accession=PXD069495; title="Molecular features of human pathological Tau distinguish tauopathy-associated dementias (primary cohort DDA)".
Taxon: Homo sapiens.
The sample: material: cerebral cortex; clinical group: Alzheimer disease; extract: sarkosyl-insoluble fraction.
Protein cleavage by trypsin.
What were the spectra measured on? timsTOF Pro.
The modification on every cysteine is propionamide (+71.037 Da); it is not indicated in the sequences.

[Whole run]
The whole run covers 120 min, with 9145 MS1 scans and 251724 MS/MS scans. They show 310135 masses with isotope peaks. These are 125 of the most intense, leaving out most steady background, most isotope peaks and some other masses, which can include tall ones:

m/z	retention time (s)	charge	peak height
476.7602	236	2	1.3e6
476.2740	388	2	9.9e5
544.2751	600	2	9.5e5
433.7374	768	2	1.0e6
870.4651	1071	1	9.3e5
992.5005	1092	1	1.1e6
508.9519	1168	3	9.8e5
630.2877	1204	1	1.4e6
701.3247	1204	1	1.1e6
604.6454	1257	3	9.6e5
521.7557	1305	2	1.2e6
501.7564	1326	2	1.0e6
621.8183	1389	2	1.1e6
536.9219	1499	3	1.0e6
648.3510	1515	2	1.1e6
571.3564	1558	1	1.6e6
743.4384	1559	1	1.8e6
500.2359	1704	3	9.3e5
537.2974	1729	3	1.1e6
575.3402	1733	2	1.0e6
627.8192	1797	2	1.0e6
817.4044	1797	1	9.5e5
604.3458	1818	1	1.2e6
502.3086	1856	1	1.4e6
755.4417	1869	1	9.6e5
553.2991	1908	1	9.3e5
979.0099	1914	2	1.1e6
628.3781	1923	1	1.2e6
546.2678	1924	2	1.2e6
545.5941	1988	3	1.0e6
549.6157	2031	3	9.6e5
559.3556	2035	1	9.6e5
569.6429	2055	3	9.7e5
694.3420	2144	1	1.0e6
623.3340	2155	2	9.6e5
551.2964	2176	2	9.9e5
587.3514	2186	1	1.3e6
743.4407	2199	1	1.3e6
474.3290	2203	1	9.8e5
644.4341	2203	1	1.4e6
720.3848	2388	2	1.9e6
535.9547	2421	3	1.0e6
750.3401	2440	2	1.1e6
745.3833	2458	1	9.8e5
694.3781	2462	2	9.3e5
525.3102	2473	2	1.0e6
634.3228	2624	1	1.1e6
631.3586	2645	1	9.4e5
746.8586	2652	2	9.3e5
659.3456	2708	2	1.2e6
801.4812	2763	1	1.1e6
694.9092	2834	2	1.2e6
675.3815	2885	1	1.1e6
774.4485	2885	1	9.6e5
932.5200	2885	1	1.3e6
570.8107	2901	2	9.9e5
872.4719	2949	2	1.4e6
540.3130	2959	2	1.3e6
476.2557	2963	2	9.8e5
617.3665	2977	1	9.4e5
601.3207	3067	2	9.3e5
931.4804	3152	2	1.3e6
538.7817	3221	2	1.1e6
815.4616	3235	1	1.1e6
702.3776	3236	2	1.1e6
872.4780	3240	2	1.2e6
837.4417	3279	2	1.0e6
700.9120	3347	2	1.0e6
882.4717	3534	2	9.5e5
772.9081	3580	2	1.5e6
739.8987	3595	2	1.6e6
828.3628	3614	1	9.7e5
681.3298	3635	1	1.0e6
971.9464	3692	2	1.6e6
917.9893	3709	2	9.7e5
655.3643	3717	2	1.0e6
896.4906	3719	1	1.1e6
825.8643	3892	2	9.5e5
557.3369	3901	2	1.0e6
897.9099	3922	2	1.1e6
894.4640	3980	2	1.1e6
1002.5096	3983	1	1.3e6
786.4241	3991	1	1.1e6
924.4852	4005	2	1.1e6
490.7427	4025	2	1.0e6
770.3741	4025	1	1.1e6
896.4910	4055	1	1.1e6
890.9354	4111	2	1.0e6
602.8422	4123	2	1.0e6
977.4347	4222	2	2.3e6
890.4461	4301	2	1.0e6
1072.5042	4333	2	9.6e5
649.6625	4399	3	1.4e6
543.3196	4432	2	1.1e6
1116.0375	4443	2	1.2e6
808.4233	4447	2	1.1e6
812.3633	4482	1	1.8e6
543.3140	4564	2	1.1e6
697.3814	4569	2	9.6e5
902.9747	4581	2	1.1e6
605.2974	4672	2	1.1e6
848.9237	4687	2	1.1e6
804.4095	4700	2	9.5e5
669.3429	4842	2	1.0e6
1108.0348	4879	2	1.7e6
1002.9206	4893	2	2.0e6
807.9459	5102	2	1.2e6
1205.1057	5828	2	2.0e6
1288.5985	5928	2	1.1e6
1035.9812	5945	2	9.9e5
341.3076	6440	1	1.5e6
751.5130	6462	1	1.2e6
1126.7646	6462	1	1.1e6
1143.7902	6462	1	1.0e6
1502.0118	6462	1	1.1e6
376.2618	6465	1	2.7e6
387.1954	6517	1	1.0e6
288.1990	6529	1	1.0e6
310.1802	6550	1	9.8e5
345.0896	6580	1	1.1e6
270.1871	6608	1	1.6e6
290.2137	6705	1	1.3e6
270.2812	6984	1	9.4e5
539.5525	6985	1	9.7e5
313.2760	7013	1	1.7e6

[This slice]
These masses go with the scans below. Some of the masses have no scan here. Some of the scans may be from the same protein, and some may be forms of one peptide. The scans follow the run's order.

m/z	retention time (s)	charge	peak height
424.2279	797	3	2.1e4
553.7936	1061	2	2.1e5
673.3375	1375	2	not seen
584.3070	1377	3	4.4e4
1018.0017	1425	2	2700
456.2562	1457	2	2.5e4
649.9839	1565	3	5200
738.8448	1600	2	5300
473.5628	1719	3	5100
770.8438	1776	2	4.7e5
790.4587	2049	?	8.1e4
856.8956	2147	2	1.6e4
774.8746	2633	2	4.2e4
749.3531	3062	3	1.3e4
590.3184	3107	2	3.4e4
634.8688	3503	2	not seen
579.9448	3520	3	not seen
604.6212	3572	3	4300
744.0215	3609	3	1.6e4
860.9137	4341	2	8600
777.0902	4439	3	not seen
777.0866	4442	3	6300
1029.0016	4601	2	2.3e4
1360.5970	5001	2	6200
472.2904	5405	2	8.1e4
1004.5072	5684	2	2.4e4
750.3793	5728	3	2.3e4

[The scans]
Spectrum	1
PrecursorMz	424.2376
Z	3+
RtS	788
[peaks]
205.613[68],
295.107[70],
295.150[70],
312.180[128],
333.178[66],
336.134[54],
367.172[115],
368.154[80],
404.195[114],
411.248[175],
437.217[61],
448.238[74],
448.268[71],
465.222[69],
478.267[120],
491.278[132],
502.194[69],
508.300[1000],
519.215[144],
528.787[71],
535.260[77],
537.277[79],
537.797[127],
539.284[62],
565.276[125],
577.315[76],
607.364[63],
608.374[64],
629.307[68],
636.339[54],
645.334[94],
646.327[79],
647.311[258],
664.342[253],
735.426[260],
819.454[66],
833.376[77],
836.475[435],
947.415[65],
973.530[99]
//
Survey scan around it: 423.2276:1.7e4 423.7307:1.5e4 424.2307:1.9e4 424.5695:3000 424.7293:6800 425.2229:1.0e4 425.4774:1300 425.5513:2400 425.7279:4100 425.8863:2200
Peak labels:
y2 +HR 312.180
y3 +V 411.248
y4 +P 508.300
y5 +V 607.364
y6 +Q 735.426
y7 +T 836.475
y8 +H 973.530
y9++ +T 537.797
b6 664.342
y2-NH3 295.150
y4-NH3 491.278
y7-NH3 819.454
y8-H2O++ 478.267
y9-H2O++ 528.787
y10-H2O++ 577.315
b6-H2O 646.327
b6-NH3 647.311
internal HTQ 367.172
internal PTHT 437.217
internal PTHTQ 565.276
Rank 1: VPTHTQVPVHR
Match confidence: very high
Other possibilities: n/a

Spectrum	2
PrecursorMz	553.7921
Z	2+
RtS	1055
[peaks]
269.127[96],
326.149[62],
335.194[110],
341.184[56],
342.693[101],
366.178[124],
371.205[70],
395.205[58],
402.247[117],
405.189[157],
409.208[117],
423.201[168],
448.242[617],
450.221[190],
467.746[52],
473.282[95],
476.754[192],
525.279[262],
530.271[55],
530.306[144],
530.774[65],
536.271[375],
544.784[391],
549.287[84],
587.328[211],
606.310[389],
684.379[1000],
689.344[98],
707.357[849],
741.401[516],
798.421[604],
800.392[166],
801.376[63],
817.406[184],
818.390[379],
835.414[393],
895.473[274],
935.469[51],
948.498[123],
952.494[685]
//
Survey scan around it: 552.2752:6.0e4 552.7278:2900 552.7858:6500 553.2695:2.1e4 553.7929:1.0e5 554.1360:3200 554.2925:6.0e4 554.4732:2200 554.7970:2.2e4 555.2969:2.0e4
Peak labels:
y4 402.247
y5 +A 473.282
y6 +G 530.306
y7 +G 587.328
y8 +P 684.379
y8++ 342.693
y9 +G 741.401
y9++ 371.205
y10 +G 798.421
y11 +P 895.473
y11++ 448.242
y12 +G 952.494
y12++ 476.754
y13++ +P 525.279
b5 366.178
b6 +G 423.201
y12-NH3 935.469
b6-H2O 405.189
a6 395.205
p-H2O++ 544.784
internal GPGG 269.127
Rank 1: GPGPGGPGGAGVAR
Match confidence: very high
Other possibilities: n/a

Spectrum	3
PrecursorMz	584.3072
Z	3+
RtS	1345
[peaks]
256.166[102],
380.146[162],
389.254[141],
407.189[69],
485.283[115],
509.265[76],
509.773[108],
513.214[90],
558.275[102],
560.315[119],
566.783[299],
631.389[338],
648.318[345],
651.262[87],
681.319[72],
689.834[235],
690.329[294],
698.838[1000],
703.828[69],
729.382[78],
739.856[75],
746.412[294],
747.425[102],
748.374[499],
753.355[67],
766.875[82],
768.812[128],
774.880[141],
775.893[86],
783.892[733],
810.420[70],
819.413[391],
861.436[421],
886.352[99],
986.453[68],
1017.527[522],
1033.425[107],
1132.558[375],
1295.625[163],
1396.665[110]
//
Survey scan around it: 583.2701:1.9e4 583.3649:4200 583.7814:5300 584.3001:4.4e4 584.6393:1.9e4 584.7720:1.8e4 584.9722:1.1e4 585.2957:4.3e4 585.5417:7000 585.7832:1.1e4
Peak labels:
y12 1295.625
y12++ 648.318
y13 +T 1396.665
y13++ 698.838
y14++ +V 748.374
y15++ +A 783.892
y16++ +A 819.413
b3 +IAA 256.166
b15++ 753.355
y13-H2O++ 689.834
y13-NH3++ 690.329
y14-NH3++ 739.856
y15-H2O++ 774.880
y16-H2O++ 810.420
Rank 1: IAAVTRGGVGPFS[Phospho]DPVK
Match confidence: very low
Other possibilities: n/a

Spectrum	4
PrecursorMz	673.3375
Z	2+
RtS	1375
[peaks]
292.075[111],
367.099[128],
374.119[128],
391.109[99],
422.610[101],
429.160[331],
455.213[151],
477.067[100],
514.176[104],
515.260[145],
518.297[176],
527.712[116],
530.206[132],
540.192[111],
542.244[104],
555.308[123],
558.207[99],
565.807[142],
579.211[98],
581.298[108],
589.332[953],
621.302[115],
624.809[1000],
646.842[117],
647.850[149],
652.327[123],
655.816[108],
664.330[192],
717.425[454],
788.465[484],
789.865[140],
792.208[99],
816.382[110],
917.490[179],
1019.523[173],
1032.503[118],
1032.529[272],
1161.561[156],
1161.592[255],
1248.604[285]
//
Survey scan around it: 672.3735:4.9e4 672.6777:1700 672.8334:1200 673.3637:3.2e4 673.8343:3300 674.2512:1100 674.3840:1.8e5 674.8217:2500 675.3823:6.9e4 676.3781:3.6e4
Peak labels:
y4 518.297
y5 +A 589.332
y6 +K 717.425
y7 +A 788.465
y8 +E 917.490
y9 +D 1032.529
y10 +E 1161.561
y10++ 581.298
y11 +S 1248.604
y11++ 624.809
b4 429.160
b5 +E 558.207
b5-H2O 540.192
a5 530.206
p-H2O++ 664.330
internal EDE 374.119
Rank 1: PSEDEAKAETIR
Match confidence: very high
Other possibilities: n/a

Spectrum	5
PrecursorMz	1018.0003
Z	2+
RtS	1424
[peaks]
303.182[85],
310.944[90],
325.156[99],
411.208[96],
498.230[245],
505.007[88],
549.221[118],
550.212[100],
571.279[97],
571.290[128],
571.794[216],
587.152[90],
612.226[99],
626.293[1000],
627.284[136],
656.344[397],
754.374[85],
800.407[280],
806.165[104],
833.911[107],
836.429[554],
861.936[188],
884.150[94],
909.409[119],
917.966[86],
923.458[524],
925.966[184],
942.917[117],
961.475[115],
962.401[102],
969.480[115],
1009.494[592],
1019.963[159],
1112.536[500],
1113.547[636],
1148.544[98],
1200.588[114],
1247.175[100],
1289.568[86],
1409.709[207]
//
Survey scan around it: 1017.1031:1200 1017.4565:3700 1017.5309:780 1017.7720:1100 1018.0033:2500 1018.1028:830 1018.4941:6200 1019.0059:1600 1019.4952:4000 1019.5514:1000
Peak labels:
y2 +QR 303.182
y5 +PQQ 656.344
y7 +GS 800.407
y10 +PQS 1112.536
y13 +PLS 1409.709
y16++ +GQQ 861.936
y17++ +Q 925.966
b5 498.230
b6 +Q 626.293
b8 +PL 836.429
b9 +S 923.458
p-NH3++ 1009.494
y10 isotope 1113.547
Rank 1: SPQGQQPLSPQSGSPQQQR
Match confidence: very high
Other possibilities: n/a

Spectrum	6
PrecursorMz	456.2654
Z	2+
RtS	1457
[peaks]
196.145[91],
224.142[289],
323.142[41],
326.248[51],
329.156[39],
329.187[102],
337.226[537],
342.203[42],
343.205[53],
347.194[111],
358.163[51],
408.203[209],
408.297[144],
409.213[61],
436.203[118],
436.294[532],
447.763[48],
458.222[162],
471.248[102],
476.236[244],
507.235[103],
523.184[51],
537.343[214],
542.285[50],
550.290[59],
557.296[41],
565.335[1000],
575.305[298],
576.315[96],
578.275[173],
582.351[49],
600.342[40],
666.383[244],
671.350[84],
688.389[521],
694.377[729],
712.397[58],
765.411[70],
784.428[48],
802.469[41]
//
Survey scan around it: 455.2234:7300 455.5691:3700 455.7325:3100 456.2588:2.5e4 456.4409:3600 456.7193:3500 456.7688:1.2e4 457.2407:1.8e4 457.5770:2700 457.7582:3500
Peak labels: no assignments
Rank 1: no reliable match

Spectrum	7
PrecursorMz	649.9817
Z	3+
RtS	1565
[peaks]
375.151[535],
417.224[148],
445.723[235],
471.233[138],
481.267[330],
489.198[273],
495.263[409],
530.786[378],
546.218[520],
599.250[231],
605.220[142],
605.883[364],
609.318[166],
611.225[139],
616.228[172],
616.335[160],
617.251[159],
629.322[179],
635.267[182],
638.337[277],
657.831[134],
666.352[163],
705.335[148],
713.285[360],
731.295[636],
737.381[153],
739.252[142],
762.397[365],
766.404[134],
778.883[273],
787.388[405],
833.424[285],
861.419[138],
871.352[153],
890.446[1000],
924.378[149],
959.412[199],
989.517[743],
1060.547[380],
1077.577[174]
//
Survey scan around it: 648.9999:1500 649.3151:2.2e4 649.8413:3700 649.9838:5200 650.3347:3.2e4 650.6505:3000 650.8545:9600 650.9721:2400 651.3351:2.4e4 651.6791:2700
Peak labels:
y4 375.151
y6 +GG 489.198
y7 +G 546.218
y8 +A 617.251
y10 +GG 731.295
y12 +AR[Deamidated] 959.412
b10 762.397
b11 +A 833.424
b11++ 417.224
b12 +G 890.446
b12++ 445.723
b13 +V 989.517
b13++ 495.263
b14 +A 1060.547
b14++ 530.786
b15++ +R[Deamidated] 609.318
b17++ +GG 666.352
b21++ 787.388
y8-H2O 599.250
y10-H2O 713.285
y11-NH3 871.352
b16-NH3++ 629.322
b17-NH3++ 657.831
b21-NH3++ 778.883
Rank 1: KGPGPGGPGGAGVAR[Deamidated]GGAGGGPSGD
Match confidence: low
Other possibilities: n/a

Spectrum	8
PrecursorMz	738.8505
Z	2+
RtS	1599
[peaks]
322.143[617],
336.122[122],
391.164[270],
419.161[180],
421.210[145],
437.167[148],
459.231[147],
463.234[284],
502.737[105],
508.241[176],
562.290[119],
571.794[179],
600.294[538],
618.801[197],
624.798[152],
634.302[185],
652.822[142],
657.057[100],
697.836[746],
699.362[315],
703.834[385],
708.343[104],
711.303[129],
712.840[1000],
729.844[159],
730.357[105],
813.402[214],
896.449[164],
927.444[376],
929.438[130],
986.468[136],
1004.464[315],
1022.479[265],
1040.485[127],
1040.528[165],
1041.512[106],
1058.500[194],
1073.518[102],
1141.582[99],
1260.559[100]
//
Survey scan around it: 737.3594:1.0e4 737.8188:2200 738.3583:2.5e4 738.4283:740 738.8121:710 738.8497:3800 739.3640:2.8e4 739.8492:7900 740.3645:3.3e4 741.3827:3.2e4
Peak labels:
y4 463.234
y5 +H 600.294
y6 +V 699.362
y7 +N 813.402
y8 +N 927.444
y9 +L 1040.528
y10 +T 1141.582
y11++ +Y 652.822
b3 +GDY 336.122
b4 +T 437.167
y10-H2O++ 562.290
b4-H2O 419.161
p-H2O++ 729.844
Rank 1: GDYTLNNVHACAK
Match confidence: very high
Other possibilities: n/a

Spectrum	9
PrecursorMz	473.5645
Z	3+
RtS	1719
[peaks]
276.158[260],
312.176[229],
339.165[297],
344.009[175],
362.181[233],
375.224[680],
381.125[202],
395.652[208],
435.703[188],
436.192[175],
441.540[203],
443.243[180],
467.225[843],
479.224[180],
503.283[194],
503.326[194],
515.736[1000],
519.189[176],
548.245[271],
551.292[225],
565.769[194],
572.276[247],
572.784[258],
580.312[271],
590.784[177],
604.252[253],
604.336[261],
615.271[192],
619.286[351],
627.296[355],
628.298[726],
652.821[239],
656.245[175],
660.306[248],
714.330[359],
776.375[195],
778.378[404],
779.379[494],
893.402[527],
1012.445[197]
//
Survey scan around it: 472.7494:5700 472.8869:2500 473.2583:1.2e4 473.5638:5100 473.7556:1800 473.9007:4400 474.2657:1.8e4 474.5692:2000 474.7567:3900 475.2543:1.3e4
Peak labels:
y2 +EK 276.158
y3 +V 375.224
y4 +Q 503.283
y5 +T 604.336
y6 +C 778.378
y7 +D 893.402
y8++ +H 515.736
b9++ 572.276
y8-H2O 1012.445
y10-H2O++ 627.296
internal DCTQ 519.189
Rank 1: FQLHDCTQVEK
Match confidence: very high
Other possibilities: n/a

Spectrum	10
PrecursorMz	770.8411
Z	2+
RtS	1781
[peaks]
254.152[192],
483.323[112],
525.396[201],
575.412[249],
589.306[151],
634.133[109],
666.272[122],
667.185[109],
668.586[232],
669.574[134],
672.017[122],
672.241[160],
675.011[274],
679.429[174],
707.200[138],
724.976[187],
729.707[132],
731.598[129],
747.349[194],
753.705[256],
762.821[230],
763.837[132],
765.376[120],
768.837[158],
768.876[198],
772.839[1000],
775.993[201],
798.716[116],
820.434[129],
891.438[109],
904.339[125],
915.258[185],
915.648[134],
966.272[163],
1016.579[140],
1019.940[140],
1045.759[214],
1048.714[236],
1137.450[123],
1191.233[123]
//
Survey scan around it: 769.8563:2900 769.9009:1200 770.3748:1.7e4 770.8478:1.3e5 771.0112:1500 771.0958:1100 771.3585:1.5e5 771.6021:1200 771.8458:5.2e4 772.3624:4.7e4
Peak labels: no assignments
Rank 1: not identified

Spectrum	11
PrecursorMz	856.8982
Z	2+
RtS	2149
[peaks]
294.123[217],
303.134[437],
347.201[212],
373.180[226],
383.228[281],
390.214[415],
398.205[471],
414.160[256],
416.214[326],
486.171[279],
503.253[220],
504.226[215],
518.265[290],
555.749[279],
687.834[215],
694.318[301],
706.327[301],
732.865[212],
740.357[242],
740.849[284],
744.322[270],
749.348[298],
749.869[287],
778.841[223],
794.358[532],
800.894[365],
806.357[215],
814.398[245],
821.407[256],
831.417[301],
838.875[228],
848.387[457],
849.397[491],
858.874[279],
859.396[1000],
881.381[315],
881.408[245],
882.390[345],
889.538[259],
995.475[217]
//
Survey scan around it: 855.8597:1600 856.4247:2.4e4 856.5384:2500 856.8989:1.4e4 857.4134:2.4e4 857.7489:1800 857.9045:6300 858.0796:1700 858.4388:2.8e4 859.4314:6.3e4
Peak labels: no assignments
Rank 1: none found

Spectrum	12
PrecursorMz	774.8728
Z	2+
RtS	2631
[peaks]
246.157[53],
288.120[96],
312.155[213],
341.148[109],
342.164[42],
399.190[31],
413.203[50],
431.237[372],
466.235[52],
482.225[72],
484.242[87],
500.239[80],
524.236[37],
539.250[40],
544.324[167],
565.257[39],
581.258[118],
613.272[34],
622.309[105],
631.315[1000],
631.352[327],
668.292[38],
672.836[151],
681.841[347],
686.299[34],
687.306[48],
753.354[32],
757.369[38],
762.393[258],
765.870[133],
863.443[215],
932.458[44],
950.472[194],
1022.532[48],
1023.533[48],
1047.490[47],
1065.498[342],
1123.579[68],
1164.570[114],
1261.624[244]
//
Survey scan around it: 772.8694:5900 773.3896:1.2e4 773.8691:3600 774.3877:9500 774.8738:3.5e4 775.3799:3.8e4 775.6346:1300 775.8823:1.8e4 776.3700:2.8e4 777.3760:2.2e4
Peak labels:
y2 +AR 246.157
y4 +GQ 431.237
y5 +I 544.324
y6 +S 631.352
y7 +M 762.393
y8 +T 863.443
y9 +S 950.472
y10 +N[Deamidated] 1065.498
y11 +V 1164.570
y12 +P 1261.624
y12++ 631.315
y13++ +T 681.841
b3 +GET 288.120
b5 +PV 484.242
b7 +N[Deamidated]S 686.299
y9-H2O 932.458
y10-H2O 1047.490
y12-H2O++ 622.309
y13-H2O++ 672.836
b5-H2O 466.235
b6-H2O 581.258
b7-H2O 668.292
p-H2O++ 765.870
internal PVN[Deamidated] 312.155
internal PVN[Deamidated]S 399.190
internal TPVN[Deamidated] 413.203
internal PVN[Deamidated]ST 500.239
Rank 1: GETPVN[Deamidated]STMSIGQAR
Match confidence: very high
Other possibilities: n/a

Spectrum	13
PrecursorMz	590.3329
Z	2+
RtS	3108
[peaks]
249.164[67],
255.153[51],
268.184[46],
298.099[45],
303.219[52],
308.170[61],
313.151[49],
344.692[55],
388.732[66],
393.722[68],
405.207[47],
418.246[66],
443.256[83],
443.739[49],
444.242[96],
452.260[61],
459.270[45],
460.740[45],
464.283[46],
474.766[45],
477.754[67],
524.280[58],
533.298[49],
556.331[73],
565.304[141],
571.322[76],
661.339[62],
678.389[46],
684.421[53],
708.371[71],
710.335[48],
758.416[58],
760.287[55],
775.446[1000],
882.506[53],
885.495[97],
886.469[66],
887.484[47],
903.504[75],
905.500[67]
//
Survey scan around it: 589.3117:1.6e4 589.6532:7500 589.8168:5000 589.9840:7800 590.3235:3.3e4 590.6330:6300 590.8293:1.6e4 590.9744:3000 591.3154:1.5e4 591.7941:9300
Peak labels:
y2 +KR 303.219
y3 +D 418.246
y4 +F 565.304
y5 +L 678.389
y6 +P 775.446
y7 +Q 903.504
y7++ 452.260
b3 +LYQ 405.207
y6-NH3 758.416
y7-H2O 885.495
y7-NH3 886.469
y7-H2O++ 443.256
y7-NH3++ 443.739
a2 249.164
Rank 1: LYQPLFDKR
Match confidence: very high
Other possibilities: n/a

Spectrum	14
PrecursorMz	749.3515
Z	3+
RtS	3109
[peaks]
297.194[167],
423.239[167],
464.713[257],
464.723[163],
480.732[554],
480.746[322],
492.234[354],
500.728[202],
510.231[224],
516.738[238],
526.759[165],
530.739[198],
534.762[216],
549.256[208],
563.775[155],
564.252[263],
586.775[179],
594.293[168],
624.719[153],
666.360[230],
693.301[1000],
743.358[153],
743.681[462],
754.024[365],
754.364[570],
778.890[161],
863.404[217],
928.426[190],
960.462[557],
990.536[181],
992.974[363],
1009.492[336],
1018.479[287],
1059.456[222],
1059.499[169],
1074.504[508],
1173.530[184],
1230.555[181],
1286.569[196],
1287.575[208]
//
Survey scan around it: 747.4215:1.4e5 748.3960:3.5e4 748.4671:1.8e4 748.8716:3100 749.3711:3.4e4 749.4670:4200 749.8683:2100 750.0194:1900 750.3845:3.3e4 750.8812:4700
Peak labels:
y4 564.252
y5 +E 693.301
y7 +GI 863.404
y8 +P 960.462
y8++ 480.732
y10 +GG 1074.504
y11++ +L 594.293
b4 423.239
b7 +TAA 666.360
b9 +M[Oxidation]D 928.426
b9++ 464.713
b10 +M 1059.456
b11++ +L 586.775
b13 +GG 1286.569
y9-NH3++ 500.728
p-H2O+++ 743.358
p-NH3+++ 743.681
b13 isotope 1287.575
Rank 1: TAIHTAAM[Oxidation]DMLGGPGIESQCR
Match confidence: high
Other possibilities: n/a

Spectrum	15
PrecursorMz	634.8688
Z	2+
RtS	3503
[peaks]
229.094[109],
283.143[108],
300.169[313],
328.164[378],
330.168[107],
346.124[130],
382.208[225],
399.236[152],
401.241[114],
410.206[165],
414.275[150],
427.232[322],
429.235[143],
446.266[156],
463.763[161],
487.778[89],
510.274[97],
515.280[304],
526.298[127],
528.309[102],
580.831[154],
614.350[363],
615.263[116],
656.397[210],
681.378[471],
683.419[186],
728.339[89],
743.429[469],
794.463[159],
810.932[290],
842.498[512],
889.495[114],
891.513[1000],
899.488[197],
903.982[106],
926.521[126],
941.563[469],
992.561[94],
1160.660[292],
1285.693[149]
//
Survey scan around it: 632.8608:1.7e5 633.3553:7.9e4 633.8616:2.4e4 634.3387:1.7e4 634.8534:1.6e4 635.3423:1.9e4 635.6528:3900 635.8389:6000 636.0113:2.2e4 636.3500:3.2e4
Peak labels:
y4 414.275
y6 +LE 656.397
y7 +S 743.429
y8 +V 842.498
y9 +V 941.563
b3 +GGN 229.094
b4 +V 328.164
b5 +V 427.232
b6 +V 526.298
b5-NH3 410.206
a5 399.236
internal SLE 330.168
internal VSLE 429.235
Rank 1: GGNVVVSLEGKPL
Match confidence: very high
Other possibilities: n/a

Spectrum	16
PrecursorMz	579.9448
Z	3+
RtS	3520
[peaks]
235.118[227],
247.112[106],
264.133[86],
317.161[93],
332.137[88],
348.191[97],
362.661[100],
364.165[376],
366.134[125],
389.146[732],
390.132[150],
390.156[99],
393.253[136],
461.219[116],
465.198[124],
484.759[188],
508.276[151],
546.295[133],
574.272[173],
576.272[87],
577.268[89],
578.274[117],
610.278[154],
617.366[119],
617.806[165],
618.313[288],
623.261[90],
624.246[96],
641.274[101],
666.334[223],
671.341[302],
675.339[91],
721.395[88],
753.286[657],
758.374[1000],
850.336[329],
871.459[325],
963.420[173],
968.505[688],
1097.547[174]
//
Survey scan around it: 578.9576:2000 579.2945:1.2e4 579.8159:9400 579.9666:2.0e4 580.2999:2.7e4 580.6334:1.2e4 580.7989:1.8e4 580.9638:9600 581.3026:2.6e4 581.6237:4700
Peak labels:
y3 +VFK 393.253
y4 +D 508.276
y5 +Y 671.341
y6 +S 758.374
y7 +I 871.459
y8 +P 968.505
y8++ 484.759
y9 +E 1097.547
y10++ +H 617.806
y11++ +P 666.334
b5 641.274
b3-H2O 389.146
b3-NH3 390.132
b5-H2O 623.261
b5-NH3 624.246
b6-NH3 753.286
b7-NH3 850.336
b8-NH3 963.420
a2 264.133
p-NH3+++ 574.272
internal PH 235.118
internal PHE 364.165
internal SYDV 465.198
internal PISYDV 675.339
Rank 1: QYDPHEPISYDVFK
Match confidence: very high
Other possibilities: n/a

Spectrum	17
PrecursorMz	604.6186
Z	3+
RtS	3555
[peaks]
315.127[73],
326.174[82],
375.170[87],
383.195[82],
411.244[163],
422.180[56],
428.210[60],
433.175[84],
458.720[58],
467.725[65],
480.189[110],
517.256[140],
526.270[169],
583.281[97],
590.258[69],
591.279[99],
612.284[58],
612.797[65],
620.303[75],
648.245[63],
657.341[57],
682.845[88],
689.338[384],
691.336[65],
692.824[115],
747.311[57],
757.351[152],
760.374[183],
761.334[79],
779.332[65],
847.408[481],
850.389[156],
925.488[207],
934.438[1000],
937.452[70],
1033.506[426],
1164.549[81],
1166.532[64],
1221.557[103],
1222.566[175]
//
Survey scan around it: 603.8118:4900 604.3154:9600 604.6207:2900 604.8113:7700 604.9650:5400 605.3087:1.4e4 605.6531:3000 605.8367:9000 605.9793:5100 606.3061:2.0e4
Peak labels:
y3 +HVR 411.244
y4 +D 526.270
y5 +Y 689.338
y6 +A 760.374
y7 +S 847.408
y8 +S 934.438
y8++ 467.725
y9 +V 1033.506
y9++ 517.256
y10 +M 1164.549
y11 +G 1221.557
y12++ +Y 692.824
b5 428.210
b6 +Y 591.279
b8 +GM 779.332
y8-H2O++ 458.720
b8-H2O 761.334
internal GMVS 375.170
Rank 1: IGEGAYGMVSSAYDHVR
Match confidence: very high
Other possibilities: n/a

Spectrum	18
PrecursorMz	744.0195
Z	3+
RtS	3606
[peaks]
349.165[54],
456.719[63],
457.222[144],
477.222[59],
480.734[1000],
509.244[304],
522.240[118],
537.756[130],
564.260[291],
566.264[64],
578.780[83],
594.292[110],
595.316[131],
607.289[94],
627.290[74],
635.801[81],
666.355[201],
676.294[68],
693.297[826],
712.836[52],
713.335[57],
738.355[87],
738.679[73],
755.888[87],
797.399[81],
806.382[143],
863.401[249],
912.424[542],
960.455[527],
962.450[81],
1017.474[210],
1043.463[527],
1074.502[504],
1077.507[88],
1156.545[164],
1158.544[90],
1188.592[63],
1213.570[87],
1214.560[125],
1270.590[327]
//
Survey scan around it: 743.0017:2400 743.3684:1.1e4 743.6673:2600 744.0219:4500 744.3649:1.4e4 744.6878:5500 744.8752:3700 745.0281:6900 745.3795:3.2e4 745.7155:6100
Against scan 14, the neutral mass is about 16.00 Da lighter. Shared peaks include that scan's b7, y4, y5, y7, y8, y8++, y10 and y11++. Shifted by that mass, divided by the ion's charge: that scan's b9 to 912.424, b9++ to 456.719, b10 to 1043.463, b11++ to 578.780, b13 to 1270.590.
Peak labels:
y2 +CR 349.165
y3 +Q 477.222
y4 +S 564.260
y5 +E 693.297
y6 +I 806.382
y7 +G 863.401
y8 +P 960.455
y8++ 480.734
y9 +G 1017.474
y9++ 509.244
y10 +G 1074.502
y10++ 537.756
y11++ +L 594.292
b6 595.316
b7 +A 666.355
b8 +M 797.399
b9 +D 912.424
b9++ 456.719
b10 +M 1043.463
b10++ 522.240
b11 +L 1156.545
b11++ 578.780
b12 +G 1213.570
b12++ 607.289
b13 +G 1270.590
b13++ 635.801
b15++ +PG 712.836
b15++ isotope 713.335
Rank 1: TAIHTAAMDMLGGPGIESQCR
Match confidence: very high
Other possibilities: n/a

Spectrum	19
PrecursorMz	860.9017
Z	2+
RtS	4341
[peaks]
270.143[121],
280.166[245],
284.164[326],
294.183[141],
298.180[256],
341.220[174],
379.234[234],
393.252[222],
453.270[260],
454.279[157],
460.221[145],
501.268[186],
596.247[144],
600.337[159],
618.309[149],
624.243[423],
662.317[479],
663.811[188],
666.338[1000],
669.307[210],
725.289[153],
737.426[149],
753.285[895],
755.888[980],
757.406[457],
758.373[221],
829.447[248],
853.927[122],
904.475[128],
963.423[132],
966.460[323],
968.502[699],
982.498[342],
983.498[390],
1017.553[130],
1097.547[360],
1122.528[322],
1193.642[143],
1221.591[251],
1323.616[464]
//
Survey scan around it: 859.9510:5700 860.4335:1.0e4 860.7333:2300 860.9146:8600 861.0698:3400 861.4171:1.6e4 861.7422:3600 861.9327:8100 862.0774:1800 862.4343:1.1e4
Compared with scan 16, the neutral mass is about 17.02 Da lighter. Shared peaks include that scan's y3, y6, y8, y9 and y11++. Shifted by that mass: that scan's b5 to 624.243.
Peak labels:
y2 +FK 294.183
y3 +V 393.252
y6 +SYD 758.373
y8 +PI 968.502
y9 +E 1097.547
y11++ +PH 666.338
b5 624.243
b6 +E 753.285
b8 +PI 963.423
a5 596.247
a6 725.289
Rank 1: [Gln->pyro-Glu]-QYDPHEPISYDVFK
Match confidence: high
Other possibilities: n/a

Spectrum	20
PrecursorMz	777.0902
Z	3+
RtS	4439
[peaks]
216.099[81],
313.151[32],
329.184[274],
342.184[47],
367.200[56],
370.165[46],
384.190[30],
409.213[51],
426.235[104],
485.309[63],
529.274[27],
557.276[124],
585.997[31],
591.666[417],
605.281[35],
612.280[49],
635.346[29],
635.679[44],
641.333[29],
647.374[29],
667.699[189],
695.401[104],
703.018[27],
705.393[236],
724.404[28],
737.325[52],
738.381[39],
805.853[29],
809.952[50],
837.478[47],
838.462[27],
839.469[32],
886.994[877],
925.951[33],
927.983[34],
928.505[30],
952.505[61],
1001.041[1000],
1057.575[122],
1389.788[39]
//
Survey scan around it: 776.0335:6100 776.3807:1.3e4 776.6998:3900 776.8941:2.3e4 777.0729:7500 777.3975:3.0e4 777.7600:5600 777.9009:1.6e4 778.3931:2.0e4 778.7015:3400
Peak labels:
y4 485.309
y7 +PWA 839.469
y12 1389.788
y12++ 695.401
y15++ +GTA 809.952
y16++ +G 838.462
y17++ +P 886.994
y18++ +M 952.505
y19++ +P 1001.041
y19+++ 667.699
y20++ +L 1057.575
y20+++ 705.393
b2 +SQ 216.099
b3 +L 329.184
b4 +P 426.235
b5 +M 557.276
b4-NH3 409.213
internal PGGT 313.151
internal LPM 342.184
internal PGGTA 384.190
Rank 1: SQLPMPGGTAPSPLRPWAPQIK
Match confidence: high
Other possibilities: n/a

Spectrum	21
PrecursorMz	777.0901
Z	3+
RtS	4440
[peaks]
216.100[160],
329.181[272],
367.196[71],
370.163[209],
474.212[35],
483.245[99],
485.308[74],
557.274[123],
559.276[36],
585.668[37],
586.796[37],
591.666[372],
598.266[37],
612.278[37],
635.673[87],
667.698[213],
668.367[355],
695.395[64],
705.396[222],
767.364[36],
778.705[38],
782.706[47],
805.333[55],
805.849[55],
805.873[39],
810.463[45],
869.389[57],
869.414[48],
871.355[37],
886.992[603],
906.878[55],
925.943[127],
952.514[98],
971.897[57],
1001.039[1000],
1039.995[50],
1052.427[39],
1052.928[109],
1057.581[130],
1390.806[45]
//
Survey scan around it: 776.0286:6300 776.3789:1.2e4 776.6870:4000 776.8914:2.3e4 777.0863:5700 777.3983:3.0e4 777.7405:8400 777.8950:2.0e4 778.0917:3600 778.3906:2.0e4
Same precursor as scan 20 and at about the same time. Shared peaks include that scan's b3, b5, y4, y17++, y18++, y19++, y19+++ and y20++.
Peak labels:
y4 485.308
y17++ 886.992
y18++ +M 952.514
y19++ +P 1001.039
y19+++ 667.698
y20++ +L 1057.581
b2 +SQ 216.100
b3 +L 329.181
b5 +PM 557.274
b9 869.414
Rank 1: SQLPMPGGTAPSPLRPWAPQIK
Match confidence: high
Other possibilities: n/a

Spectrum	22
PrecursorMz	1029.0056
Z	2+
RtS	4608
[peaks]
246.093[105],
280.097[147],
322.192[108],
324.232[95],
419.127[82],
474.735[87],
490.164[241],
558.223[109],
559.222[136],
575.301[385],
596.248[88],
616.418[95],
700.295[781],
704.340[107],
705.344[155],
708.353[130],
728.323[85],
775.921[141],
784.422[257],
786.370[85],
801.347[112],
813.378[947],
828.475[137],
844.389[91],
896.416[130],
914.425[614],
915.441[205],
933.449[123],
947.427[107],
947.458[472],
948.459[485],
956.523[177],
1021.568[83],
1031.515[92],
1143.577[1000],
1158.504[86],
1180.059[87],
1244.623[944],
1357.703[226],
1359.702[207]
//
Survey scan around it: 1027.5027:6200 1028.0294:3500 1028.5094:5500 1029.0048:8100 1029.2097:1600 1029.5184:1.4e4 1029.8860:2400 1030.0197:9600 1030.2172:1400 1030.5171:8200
Peak labels:
y2 +FR 322.192
y8 947.458
y10 +PV 1143.577
y11 +T 1244.623
y12 +I 1357.703
y14++ +PL 784.422
b2 +AC 246.093
b4 +ED 490.164
b6 +PL 700.295
b7 +I 813.378
b8 +T 914.425
y14-NH3++ 775.921
b8-H2O 896.416
y8 isotope 948.459
Rank 1: ACEDPLITPVPTSENPFR
Match confidence: high
Other possibilities: n/a

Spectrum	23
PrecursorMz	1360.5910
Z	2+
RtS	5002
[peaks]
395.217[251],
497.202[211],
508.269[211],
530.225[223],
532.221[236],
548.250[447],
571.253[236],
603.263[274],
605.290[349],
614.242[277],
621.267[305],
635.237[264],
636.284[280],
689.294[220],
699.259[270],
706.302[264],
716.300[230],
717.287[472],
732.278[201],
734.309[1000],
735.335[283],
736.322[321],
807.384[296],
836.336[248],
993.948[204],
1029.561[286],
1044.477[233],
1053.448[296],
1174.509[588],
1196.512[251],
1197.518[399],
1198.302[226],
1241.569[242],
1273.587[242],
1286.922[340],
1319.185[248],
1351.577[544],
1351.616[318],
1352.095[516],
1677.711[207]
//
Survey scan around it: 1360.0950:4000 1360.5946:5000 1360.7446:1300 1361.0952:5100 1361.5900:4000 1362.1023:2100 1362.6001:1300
Peak labels:
y4 508.269
y10 1174.509
y11 +V 1273.587
y18++ 993.948
b6 548.250
b8 +GE 734.309
b17 1677.711
y5-H2O 605.290
y7-H2O 807.384
y13-H2O++ 735.335
b8-H2O 716.300
b8-NH3 717.287
p-H2O++ 1351.577
p-NH3++ 1352.095
Rank 1: GGNVGYGEPSDQ[Deamidated]ADVVMSMTTDDFVK
Match confidence: low
Other possibilities: GGNVGYGEPSDQADVVMSMTTDDFVK at M+1 (very low)
A deamidated peptide is hard to tell from a heavier isotope of the unmodified one.

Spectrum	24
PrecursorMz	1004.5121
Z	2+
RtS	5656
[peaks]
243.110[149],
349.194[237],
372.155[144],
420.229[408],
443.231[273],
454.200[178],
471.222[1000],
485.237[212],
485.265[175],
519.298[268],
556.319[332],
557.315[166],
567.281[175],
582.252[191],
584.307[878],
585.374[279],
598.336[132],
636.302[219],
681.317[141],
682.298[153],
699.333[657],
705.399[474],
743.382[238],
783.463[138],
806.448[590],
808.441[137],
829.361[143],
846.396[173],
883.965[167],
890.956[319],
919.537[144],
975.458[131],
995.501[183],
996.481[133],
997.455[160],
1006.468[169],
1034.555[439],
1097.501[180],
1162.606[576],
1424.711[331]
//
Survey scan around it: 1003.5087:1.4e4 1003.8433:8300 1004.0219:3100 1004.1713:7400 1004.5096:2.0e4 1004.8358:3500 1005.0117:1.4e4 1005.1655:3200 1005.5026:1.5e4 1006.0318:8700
Peak labels:
y3 +MAK 349.194
y4 +A 420.229
y5 +V 519.298
y7 +SV 705.399
y8 +T 806.448
y9 +I 919.537
y10 +D 1034.555
y13 +DFQ 1424.711
b4 471.222
b5 +L 584.307
b6 +D 699.333
b7 +F 846.396
b5-NH3 567.281
b6-H2O 681.317
p-H2O++ 995.501
internal NQ 243.110
internal ENQ 372.155
internal ENQL 485.237
Rank 1: VENQLDFQDITSVVAMAK
Match confidence: very high
Other possibilities: n/a

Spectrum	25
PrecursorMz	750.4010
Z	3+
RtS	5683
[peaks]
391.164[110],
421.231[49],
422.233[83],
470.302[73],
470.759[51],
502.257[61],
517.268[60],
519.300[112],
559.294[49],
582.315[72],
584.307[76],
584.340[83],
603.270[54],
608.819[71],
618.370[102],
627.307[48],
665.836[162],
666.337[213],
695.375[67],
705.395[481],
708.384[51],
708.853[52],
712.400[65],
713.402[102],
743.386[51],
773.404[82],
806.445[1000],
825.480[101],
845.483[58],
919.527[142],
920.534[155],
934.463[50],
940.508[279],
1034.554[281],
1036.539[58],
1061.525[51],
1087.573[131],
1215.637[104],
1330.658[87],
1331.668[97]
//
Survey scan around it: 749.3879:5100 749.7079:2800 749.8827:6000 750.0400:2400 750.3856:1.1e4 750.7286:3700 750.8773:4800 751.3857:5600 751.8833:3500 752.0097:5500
Compared with scan 24, the neutral mass is about 241.17 Da heavier. Recurring here: scan 24's y5, y7, y8, y9 and y10. Shifted by that mass: scan 24's b4 to 712.400 (b6 here), b5 to 825.480 (b7 here), b6 to 940.508 (b8 here), b7 to 1087.573 (b9 here).
Peak labels:
y5 519.300
y6 +V 618.370
y7 +S 705.395
y8 +T 806.445
y9 +I 919.527
y10 +D 1034.554
b4 470.302
b5 +N 584.340
b6 +Q 712.400
b7 +L 825.480
b8 +D 940.508
b8++ 470.759
b9 +F 1087.573
b10 +Q 1215.637
b11 +D 1330.658
b11++ 665.836
b6-NH3 695.375
internal DFQ 391.164
b11++ isotope 666.337
y9 isotope 920.534
b11 isotope 1331.668
Rank 1: IKVENQLDFQDITSVVAMAK
Match confidence: very high
Other possibilities: n/a

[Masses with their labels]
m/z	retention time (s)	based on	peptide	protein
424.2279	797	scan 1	VPTHTQVPVHR	SNX18
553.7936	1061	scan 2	GPGPGGPGGAGVAR	NRGN
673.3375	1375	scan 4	PSEDEAKAETIR	SYN3
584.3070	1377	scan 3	IAAVTRGGVGPFS[Phospho]DPVK (only a guess)	MERTK, if the peptide is right
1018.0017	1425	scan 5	SPQGQQPLSPQSGSPQQQR	SYN3
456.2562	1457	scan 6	unknown	-
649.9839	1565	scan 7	KGPGPGGPGGAGVAR[Deamidated]GGAGGGPSGD (only a guess)	NRGN, if the peptide is right
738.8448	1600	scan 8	GDYTLNNVHACAK	C8B
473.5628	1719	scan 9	FQLHDCTQVEK	PTPRC
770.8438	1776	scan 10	unknown	-
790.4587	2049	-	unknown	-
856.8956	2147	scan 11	unknown	-
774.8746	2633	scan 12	GETPVN[Deamidated]STMSIGQAR	GNG3
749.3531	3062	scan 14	TAIHTAAM[Oxidation]DMLGGPGIESQCR	HSDL2
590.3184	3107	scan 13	LYQPLFDKR	NAP1L4 (or a close relative)
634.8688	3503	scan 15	GGNVVVSLEGKPL	CFL2
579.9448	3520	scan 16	QYDPHEPISYDVFK	DGKG
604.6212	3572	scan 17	IGEGAYGMVSSAYDHVR	MAPK3
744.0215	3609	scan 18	TAIHTAAMDMLGGPGIESQCR	HSDL2
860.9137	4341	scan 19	[Gln->pyro-Glu]-QYDPHEPISYDVFK	DGKG
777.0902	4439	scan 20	SQLPMPGGTAPSPLRPWAPQIK	SYN3
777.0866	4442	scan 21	SQLPMPGGTAPSPLRPWAPQIK	SYN3
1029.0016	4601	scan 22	ACEDPLITPVPTSENPFR	GNG3
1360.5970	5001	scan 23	GGNVGYGEPSDQ[Deamidated]ADVVMSMTTDDFVK (only a guess)	HSDL2, if the peptide is right
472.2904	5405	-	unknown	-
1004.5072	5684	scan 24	VENQLDFQDITSVVAMAK	SYN3
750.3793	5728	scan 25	IKVENQLDFQDITSVVAMAK	SYN3

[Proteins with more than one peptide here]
- Scans 4, 5, 20, 21, 24 and 25: 5 peptides of Synapsin-3 (SYN3, O14994). These scans cover residues 259-278, 394-415, 462-480 and 557-568 of its 580 residues.
- Scans 12 and 22: 2 peptides of Guanine nucleotide-binding protein G(I)/G(S)/G(O) subunit gamma-3 (GNG3, P63215). These scans cover residues 3-17 and 49-66 of its 75 residues.